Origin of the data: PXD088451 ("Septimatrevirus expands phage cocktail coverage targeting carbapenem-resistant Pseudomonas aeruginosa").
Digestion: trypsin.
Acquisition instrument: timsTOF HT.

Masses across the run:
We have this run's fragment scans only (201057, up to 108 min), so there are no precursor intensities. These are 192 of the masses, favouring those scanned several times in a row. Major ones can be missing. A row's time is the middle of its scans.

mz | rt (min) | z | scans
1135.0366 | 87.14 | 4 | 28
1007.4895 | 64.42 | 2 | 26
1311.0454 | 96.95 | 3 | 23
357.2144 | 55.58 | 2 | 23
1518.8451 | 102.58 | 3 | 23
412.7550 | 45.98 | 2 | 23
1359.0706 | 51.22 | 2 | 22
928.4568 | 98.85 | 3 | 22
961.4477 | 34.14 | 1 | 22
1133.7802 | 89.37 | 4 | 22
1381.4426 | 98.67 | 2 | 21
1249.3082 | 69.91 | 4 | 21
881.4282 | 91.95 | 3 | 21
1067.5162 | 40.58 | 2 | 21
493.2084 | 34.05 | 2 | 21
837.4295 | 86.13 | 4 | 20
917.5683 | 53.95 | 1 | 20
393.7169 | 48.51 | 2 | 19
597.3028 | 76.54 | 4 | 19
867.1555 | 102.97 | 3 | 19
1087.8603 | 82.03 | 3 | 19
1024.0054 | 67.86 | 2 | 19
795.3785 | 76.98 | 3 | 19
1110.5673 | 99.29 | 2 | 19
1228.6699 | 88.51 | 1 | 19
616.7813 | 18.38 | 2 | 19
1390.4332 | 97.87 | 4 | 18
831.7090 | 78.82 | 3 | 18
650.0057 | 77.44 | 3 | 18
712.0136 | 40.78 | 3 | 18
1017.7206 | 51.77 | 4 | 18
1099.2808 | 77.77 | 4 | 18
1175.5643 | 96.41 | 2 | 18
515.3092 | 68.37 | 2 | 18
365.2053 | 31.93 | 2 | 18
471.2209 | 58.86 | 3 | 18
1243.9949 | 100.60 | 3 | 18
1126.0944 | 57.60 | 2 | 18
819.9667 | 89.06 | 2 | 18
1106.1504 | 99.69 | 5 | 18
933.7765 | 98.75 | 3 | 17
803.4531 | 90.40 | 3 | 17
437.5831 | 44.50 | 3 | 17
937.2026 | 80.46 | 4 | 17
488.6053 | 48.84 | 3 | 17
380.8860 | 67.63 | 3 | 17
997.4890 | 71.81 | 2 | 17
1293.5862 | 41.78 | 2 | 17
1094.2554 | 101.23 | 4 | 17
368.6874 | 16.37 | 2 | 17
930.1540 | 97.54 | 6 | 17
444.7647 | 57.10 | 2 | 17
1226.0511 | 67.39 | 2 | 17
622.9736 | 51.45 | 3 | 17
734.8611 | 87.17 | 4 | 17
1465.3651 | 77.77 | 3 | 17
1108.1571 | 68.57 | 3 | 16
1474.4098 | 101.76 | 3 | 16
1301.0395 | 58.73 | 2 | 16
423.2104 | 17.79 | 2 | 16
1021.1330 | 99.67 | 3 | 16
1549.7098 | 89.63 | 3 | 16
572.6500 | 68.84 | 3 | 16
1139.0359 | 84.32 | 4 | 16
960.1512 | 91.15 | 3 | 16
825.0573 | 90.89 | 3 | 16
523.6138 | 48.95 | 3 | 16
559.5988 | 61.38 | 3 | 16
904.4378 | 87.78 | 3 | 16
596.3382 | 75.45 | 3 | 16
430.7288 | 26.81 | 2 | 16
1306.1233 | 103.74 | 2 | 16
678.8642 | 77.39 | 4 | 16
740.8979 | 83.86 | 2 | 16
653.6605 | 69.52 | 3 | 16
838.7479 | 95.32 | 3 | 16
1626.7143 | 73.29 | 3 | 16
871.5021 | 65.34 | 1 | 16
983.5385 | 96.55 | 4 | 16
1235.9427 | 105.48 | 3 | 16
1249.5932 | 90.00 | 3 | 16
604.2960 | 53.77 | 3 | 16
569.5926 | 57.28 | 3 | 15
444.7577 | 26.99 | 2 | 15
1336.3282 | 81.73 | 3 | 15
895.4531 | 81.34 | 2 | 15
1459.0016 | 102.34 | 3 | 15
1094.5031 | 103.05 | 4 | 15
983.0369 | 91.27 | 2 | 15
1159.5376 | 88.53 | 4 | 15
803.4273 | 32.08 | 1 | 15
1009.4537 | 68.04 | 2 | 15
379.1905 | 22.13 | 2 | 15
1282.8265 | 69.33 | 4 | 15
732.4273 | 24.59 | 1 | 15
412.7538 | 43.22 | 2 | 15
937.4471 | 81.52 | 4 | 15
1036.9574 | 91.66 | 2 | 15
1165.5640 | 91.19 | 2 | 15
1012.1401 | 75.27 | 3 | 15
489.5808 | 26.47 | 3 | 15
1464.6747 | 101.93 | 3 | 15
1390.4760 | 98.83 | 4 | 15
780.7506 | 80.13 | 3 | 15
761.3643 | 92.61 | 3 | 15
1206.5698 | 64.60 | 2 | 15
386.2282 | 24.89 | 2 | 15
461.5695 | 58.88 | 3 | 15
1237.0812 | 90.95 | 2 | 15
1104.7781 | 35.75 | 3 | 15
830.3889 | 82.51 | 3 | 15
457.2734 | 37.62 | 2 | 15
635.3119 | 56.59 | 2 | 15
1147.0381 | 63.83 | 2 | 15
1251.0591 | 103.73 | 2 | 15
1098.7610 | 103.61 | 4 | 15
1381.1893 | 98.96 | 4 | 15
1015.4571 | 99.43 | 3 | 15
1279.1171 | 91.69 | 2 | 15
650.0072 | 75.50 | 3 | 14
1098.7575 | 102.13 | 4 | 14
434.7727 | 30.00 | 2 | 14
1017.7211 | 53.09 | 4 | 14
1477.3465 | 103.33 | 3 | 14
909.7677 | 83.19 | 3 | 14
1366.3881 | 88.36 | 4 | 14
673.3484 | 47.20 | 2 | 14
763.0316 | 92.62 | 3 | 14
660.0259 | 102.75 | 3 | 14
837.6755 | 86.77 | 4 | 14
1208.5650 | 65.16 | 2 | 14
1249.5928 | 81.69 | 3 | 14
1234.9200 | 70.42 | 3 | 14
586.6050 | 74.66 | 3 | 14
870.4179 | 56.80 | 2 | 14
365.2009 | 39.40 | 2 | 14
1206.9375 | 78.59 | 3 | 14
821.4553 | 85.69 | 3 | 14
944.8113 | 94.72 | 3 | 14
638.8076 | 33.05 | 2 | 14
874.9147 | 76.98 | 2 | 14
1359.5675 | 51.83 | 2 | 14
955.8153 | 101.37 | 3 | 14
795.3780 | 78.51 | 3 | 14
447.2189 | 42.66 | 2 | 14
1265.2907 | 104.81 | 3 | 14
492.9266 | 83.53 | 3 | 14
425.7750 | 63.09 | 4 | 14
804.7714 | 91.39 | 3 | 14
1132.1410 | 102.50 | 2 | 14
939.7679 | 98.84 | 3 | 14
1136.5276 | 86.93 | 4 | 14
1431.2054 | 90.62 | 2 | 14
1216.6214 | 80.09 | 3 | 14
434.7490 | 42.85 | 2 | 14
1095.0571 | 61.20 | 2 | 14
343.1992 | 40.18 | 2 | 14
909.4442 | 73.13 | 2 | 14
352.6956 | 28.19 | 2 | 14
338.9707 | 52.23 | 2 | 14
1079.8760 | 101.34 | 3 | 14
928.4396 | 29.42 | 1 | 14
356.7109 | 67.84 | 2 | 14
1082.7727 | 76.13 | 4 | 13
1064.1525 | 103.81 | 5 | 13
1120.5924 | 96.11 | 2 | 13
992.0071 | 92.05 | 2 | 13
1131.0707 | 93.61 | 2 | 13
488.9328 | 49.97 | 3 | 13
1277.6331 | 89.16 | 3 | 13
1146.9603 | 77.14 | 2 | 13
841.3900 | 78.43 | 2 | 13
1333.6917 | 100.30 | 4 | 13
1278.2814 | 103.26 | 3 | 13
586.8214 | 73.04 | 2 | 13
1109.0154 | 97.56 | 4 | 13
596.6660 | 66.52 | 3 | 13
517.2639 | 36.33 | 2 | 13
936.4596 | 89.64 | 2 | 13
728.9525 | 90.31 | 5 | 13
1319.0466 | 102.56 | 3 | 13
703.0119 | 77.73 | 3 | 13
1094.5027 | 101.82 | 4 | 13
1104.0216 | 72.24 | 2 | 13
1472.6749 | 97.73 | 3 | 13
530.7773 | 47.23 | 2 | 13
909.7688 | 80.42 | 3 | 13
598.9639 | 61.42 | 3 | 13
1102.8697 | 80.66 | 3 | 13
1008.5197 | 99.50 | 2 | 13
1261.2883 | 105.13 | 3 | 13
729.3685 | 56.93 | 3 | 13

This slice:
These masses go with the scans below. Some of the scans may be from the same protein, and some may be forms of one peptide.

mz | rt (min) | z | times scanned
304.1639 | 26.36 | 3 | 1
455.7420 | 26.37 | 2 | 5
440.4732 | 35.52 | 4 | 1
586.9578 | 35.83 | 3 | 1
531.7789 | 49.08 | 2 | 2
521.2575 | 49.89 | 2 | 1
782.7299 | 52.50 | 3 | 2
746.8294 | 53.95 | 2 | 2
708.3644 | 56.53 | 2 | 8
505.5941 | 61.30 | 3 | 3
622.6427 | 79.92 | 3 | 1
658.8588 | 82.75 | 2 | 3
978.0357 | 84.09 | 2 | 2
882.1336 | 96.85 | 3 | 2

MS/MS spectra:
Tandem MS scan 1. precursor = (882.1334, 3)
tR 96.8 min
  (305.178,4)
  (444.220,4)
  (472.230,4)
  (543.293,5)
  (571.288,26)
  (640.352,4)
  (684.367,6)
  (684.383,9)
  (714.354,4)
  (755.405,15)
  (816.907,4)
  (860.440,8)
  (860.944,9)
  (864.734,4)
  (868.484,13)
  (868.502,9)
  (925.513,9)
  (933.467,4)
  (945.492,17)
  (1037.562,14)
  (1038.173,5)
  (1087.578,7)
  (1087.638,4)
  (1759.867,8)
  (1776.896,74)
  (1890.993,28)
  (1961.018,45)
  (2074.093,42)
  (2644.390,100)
Peaks accounted for:
mz,ion
2644.39,parent+
1776.90,y18+
1961.02,y20+
2074.09,y21+
571.29,b5+
945.49,y19++
755.41,b7+
1037.56,y21++
868.48,b8+
925.51,b9+
860.94,y17++ isotope
1759.87,y18-NH3+
860.44,y17++
684.37,b6+
543.29,a5+
305.18,y3+
816.91,y16++
Leading candidate: VGEWVLAIGSPFGFDHSVTAGIVSAK - highly likely, 90%

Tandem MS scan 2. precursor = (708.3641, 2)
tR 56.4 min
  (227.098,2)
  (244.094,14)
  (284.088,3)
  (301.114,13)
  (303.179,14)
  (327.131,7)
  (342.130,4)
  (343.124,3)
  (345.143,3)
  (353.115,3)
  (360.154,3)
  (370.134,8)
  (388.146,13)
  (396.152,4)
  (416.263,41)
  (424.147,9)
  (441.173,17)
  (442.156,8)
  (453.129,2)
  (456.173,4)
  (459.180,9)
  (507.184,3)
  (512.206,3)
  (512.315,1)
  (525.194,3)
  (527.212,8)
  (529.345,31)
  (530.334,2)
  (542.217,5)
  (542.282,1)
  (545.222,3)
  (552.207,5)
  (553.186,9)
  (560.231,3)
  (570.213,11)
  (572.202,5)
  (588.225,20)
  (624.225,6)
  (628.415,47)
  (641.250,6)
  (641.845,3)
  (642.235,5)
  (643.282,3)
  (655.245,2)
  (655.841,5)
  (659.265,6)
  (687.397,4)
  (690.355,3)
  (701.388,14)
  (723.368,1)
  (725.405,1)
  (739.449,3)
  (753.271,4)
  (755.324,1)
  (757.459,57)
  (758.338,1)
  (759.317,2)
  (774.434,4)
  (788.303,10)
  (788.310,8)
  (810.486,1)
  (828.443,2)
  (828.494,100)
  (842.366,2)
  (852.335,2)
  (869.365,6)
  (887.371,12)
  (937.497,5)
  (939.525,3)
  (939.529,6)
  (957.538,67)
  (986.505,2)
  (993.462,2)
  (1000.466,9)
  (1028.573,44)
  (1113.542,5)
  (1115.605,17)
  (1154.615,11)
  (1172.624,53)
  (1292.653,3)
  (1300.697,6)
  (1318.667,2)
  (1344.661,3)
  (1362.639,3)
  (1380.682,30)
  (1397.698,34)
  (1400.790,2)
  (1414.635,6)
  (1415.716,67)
Peaks accounted for:
mz,ion
828.49,y7+
957.54,y8+
1415.72,parent+
757.46,y6+
1172.62,y11+
628.42,y5+
1028.57,y9+
416.26,y3+
529.35,y4+
588.23,b6+
441.17,b5-H2O+
1115.61,y10+
244.09,b2+
303.18,y2+
388.15,b4+
301.11,b3+
887.37,b9+
1154.62,y11-H2O+
570.21,b6-H2O+
788.30,b8+
459.18,b5+
1000.47,b10+
442.16,b5-NH3+
370.13,b4-H2O+
659.27,b7+
869.37,b9-H2O+
1300.70,y12+
641.25,b7-H2O+
642.24,b7-NH3+
1113.54,b11+
345.14,int(GSAE)
641.85,y12-H2O++
560.23,a6+
284.09,b3-NH3+
939.53,y8-H2O+
360.15,a4+
739.45,y6-H2O+
512.32,y4-NH3+
810.49,y7-H2O+
Leading candidate: DQGSAEAEVLLQR - almost certain, 99%

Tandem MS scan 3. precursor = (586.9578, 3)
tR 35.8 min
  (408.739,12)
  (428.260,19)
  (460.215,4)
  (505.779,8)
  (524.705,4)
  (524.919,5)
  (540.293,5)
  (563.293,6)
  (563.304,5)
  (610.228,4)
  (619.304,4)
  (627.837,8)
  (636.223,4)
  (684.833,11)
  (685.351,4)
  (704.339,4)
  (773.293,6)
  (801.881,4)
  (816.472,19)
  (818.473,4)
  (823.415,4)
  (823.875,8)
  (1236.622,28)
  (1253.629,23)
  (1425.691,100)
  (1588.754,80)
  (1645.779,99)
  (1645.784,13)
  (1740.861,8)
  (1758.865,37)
Peaks accounted for:
mz,ion
1425.69,y13+
1645.78,y15+
1588.75,y14+
1236.62,y11-NH3+
1253.63,y11+
816.47,y7+
428.26,y4+
408.74,y7++
684.83,y12++
505.78,y9++
563.29,y10++
704.34,y13-H2O++
Leading candidate: IGYGDQN(+0.98)GHPYKPVGR - almost certain, 98%

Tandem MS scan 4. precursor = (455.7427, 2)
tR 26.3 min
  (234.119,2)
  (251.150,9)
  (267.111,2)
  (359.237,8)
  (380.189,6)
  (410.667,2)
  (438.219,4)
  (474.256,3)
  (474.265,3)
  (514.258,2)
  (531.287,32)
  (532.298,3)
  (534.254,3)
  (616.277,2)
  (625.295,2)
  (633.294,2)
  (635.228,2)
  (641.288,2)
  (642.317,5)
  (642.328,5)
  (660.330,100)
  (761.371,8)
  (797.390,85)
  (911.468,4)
Peaks accounted for:
mz,ion
660.33,y6+
797.39,y7+
531.29,y5+
251.15,b2+
359.24,y3+
380.19,b3+
642.32,y6-H2O+
474.27,y4+
267.11,int(HE)
514.26,y5-NH3+
Leading candidate: LHEGDLAR - almost certain, 99%

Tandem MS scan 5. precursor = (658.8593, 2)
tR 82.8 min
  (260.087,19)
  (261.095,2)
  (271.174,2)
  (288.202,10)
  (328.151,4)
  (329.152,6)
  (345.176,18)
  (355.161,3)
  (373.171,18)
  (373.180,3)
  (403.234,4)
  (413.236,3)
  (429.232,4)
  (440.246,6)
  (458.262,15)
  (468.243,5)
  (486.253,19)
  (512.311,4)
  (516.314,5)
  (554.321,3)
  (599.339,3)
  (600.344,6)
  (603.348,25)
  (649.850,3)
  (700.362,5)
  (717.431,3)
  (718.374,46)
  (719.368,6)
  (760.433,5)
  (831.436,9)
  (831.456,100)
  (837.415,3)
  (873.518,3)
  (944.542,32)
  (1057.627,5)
Peaks accounted for:
mz,ion
831.46,y7+
718.37,y6+
944.54,y8+
603.35,y5+
260.09,b3+
486.25,b5+
373.17,b4+
345.18,a4+
458.26,a5+
288.20,y2+
1057.63,y9+
700.36,y6-H2O+
468.24,b5-H2O+
516.31,y4+
429.23,int(LLDS)
403.23,y3+
649.85,parent-H2O++
599.34,b6+
355.16,b4-H2O+
271.17,y2-NH3+
Leading candidate: SGDLLLDSLDIR - almost certain, 99%

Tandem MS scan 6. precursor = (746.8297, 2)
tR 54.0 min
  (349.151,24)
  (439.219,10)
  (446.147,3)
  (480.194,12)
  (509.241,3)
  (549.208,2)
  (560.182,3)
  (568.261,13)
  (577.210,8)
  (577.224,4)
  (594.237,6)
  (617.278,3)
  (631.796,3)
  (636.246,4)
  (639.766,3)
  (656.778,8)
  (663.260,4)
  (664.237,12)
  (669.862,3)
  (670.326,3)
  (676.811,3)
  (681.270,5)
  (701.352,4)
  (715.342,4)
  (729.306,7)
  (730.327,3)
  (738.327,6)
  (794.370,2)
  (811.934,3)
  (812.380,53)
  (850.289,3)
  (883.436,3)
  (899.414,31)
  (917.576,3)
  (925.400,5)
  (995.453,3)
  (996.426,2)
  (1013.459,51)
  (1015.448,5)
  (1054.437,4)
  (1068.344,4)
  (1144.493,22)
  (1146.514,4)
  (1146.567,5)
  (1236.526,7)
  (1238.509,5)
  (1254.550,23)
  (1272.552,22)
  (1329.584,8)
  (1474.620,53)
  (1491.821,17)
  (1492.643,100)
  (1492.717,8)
Peaks accounted for:
mz,ion
1492.64,parent+
812.38,y6+
1013.46,y8+
899.41,y7+
349.15,b3+
1254.55,y10-H2O+
1272.55,y10+
1144.49,y9+
568.26,y4+
664.24,b6-NH3+
480.19,b4+
439.22,y3+
577.21,b5-NH3+
1329.58,y11+
656.78,y11-NH3++
594.24,b5+
681.27,b6+
925.40,b8+
663.26,b6-H2O+
715.34,y5+
1054.44,b9+
995.45,y8-H2O+
794.37,y6-H2O+
996.43,y8-NH3+
Leading candidate: YGQMNSPFEYEK - almost certain, 99%

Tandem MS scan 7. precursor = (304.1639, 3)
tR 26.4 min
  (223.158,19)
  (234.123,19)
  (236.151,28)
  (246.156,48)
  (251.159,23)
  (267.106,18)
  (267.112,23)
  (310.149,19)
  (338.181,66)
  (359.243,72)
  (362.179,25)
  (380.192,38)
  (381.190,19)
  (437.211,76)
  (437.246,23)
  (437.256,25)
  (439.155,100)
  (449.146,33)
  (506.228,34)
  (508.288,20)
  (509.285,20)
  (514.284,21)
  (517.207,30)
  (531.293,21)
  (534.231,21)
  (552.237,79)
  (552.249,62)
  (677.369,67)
The same neutral mass as scan 4, in a different charge state and at about the same time. The peaks in common include that scan's b3+, y3+ and y5+.
Peaks accounted for:
mz,ion
439.16,int(HEGD)
552.24,b5+
437.21,b4+
359.24,y3+
246.16,y2+
380.19,b3+
362.18,b3-H2O+
531.29,y5+
534.23,b5-H2O+
223.16,a2+
Leading candidate: LHEGDLAR - highly likely, 90%

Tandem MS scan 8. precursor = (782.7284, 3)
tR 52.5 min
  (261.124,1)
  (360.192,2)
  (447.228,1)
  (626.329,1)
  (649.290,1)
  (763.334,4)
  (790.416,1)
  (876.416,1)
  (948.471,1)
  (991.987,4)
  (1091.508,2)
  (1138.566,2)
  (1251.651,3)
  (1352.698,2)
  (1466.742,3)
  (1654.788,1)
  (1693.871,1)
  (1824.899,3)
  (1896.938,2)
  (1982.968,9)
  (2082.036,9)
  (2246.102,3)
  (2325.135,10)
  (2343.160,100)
Peaks accounted for: no ion series assigned
Leading candidate: unknown

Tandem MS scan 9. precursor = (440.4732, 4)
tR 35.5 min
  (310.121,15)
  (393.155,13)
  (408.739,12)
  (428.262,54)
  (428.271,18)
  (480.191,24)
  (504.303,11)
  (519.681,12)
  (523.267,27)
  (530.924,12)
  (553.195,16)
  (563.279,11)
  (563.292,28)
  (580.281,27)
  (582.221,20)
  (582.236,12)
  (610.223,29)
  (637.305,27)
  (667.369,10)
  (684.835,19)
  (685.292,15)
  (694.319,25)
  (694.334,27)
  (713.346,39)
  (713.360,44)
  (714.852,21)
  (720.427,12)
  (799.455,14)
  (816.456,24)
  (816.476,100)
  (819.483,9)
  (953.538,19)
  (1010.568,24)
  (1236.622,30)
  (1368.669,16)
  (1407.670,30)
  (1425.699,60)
The same neutral mass as scan 3, at another charge and at about the same time. The peaks in common include that scan's y4+, y7+, y7++, y10++, y12++ and y13+.
Peaks accounted for:
mz,ion
816.48,y7+
1425.70,y13+
428.26,y4+
713.35,y13++
1236.62,y11-NH3+
1407.67,y13-H2O+
563.29,y10++
1010.57,y9+
953.54,y8+
684.84,y12++
1368.67,y12+
799.46,y7-NH3+
408.74,y7++
Leading candidate: IGYGDQN(+0.98)GHPYKPVGR - highly likely, 85%

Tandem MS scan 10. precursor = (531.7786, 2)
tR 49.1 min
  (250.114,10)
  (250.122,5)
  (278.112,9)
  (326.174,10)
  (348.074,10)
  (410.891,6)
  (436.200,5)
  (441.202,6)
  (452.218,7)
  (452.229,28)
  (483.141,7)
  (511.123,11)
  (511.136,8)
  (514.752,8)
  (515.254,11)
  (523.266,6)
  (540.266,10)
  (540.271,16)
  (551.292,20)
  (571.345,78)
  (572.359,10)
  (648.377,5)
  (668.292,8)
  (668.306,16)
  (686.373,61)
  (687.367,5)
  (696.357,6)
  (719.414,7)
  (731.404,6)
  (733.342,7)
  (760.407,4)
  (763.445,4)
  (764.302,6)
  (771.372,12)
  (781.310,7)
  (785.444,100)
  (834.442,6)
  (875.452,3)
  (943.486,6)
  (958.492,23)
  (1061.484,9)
Peaks accounted for:
mz,ion
785.44,y7+
571.35,y5+
686.37,y6+
326.17,int(PDI)
278.11,b2+
523.27,parent-NH3++
250.12,a2+
Leading candidate: NYVDPDIVK - highly likely, 90%

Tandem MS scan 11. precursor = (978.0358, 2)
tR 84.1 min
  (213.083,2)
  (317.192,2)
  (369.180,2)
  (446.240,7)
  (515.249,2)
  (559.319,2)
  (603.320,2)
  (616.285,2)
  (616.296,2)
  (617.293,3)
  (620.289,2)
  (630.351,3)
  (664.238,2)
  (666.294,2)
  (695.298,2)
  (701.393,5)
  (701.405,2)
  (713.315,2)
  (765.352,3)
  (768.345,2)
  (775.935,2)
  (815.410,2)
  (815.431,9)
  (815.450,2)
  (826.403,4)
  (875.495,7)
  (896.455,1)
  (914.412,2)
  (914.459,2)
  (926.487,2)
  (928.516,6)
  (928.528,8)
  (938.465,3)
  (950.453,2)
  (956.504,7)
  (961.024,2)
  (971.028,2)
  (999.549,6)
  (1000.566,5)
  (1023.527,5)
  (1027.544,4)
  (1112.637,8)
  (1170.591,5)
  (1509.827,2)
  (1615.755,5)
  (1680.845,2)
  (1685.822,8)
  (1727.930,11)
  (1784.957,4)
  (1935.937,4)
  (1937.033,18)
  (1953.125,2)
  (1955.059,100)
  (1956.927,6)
Peaks accounted for:
mz,ion
1955.06,parent+
815.43,y8+
1112.64,y11+
956.50,b9+
446.24,y4+
999.55,y10+
928.52,y9+
701.39,y7+
1027.54,b10+
1784.96,y17+
826.40,b8-NH3+
630.35,y6+
559.32,y5+
713.32,b7-NH3+
515.25,b5+
317.19,y3+
775.94,y15-H2O++
369.18,b4-H2O+
616.30,b6+
1509.83,b15+
Leading candidate: GISEQTNLLALNAAIEAAR - highly likely, 95%
Likely co-fragmented peptide: GNTYTFVFGSYLGAQTAR, charge 2, m/z 976.99; its peaks: y6+ 603.32, y10+ 1023.53, y11+ 1170.59, y15+ 1680.85

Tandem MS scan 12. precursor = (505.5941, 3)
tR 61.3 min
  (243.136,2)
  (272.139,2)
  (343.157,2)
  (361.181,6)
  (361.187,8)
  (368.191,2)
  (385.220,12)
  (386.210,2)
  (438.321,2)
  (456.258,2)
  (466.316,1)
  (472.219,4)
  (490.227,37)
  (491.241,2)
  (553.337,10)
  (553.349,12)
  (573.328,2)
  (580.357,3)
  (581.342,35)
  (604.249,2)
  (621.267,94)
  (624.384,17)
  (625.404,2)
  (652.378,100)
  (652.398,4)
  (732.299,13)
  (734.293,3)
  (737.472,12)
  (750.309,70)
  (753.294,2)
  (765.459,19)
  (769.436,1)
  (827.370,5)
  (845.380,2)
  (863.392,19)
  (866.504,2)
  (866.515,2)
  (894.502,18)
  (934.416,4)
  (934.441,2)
Peaks accounted for:
mz,ion
652.38,b6+
621.27,y5+
750.31,y6+
490.23,y4+
581.34,b5+
863.39,y7+
765.46,b7+
894.50,b8+
624.38,a6+
732.30,y6-H2O+
737.47,a7+
553.35,a5+
385.22,b3+
361.18,y3+
472.22,y4-H2O+
845.38,y7-H2O+
368.19,b3-NH3+
866.52,a8+
272.14,b2+
243.14,int(LE)
934.44,y8+
466.32,int(RLPV)
Leading candidate: DRLPVALEMEADR - almost certain, 99%

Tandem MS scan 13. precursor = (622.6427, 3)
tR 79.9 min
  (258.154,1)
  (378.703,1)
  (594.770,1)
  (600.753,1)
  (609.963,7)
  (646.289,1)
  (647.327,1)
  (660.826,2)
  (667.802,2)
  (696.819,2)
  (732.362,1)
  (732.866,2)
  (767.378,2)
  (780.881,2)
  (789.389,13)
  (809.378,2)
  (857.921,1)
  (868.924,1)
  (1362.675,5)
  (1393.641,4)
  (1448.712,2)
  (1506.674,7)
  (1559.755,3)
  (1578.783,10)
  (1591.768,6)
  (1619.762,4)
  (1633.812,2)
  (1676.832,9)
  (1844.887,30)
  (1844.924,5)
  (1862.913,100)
Peaks accounted for: no ion series assigned
Leading candidate: no confident match

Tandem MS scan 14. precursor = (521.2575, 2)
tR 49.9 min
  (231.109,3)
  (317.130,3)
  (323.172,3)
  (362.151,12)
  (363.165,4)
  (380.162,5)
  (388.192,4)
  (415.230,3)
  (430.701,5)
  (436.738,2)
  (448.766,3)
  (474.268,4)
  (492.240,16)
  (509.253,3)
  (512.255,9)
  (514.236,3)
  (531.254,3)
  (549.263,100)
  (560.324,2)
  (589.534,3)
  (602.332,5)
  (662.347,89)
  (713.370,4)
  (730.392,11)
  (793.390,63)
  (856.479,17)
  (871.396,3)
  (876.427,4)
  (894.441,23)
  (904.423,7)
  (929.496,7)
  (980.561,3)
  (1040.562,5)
Peaks accounted for:
mz,ion
549.26,y5+
662.35,y6+
793.39,y7+
894.44,y8+
492.24,y4+
362.15,b3-H2O+
512.26,parent-H2O++
380.16,b3+
388.19,y7-H2O++
876.43,y8-H2O+
231.11,b2-H2O+
531.25,y5-H2O+
Leading candidate: FTMIGTTDR - almost certain, 99%

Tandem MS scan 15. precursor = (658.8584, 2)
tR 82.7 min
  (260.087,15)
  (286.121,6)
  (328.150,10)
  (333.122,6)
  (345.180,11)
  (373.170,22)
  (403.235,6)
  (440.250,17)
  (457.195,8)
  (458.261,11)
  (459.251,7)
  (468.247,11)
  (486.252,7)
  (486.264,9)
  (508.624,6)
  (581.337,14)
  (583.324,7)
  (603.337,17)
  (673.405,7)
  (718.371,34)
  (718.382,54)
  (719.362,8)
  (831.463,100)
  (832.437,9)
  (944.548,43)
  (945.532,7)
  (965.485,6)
The same precursor as scan 5 and at about the same time. The peaks in common include scan 5's b3+, b4+, b5+, y3+, y5+, y6+, y7+ and y8+.
Peaks accounted for:
mz,ion
831.46,y7+
944.55,y8+
718.37,y6+
373.17,b4+
603.34,y5+
260.09,b3+
581.34,b6-H2O+
468.25,b5-H2O+
458.26,a5+
486.25,b5+
403.24,y3+
Leading candidate: SGDLLLDSLDIR - almost certain, 99%

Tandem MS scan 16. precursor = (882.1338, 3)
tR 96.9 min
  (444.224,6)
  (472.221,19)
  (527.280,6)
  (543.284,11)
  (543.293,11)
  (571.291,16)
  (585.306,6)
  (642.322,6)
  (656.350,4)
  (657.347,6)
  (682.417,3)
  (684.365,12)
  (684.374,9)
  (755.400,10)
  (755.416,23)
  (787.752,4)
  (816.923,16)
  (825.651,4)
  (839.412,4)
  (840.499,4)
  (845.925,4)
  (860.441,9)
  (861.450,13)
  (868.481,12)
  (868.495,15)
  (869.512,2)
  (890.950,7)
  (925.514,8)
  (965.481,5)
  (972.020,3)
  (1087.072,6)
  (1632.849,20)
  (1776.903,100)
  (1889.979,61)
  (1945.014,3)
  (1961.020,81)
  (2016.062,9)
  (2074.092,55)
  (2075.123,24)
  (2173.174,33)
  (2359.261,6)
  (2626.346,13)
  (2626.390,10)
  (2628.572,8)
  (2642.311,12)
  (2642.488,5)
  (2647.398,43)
The same precursor as scan 1 and at about the same time. Recurring here: scan 1's b7+, b8+, b9+, y16++, y17++, y18+, y20+ and y21+.
Peaks accounted for:
mz,ion
1776.90,y18+
1961.02,y20+
1889.98,y19+
2074.09,y21+
2173.17,y22+
755.42,b7+
1632.85,y16+
472.22,b4+
816.92,y16++
571.29,b5+
868.50,b8+
543.29,a5+
860.44,y17++
684.37,b6+
925.51,b9+
2359.26,y23+
444.22,a4+
657.35,y13-H2O++
1087.07,y22++
840.50,a8+
972.02,y20-H2O++
Leading candidate: VGEWVLAIGSPFGFDHSVTAGIVSAK - highly likely, 90%

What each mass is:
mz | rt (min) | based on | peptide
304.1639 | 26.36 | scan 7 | LHEGDLAR
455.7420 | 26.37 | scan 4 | LHEGDLAR
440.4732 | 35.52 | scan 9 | IGYGDQN(+0.98)GHPYKPVGR
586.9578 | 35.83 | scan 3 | IGYGDQN(+0.98)GHPYKPVGR
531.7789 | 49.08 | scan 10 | NYVDPDIVK
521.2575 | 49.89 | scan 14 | FTMIGTTDR
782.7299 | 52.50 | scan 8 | unlabelled
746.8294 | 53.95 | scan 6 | YGQMNSPFEYEK
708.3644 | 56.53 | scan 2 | DQGSAEAEVLLQR
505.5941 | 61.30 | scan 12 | DRLPVALEMEADR
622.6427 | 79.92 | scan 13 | unlabelled
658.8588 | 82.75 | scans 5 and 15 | SGDLLLDSLDIR
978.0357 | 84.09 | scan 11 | GISEQTNLLALNAAIEAAR
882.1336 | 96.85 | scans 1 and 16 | VGEWVLAIGSPFGFDHSVTAGIVSAK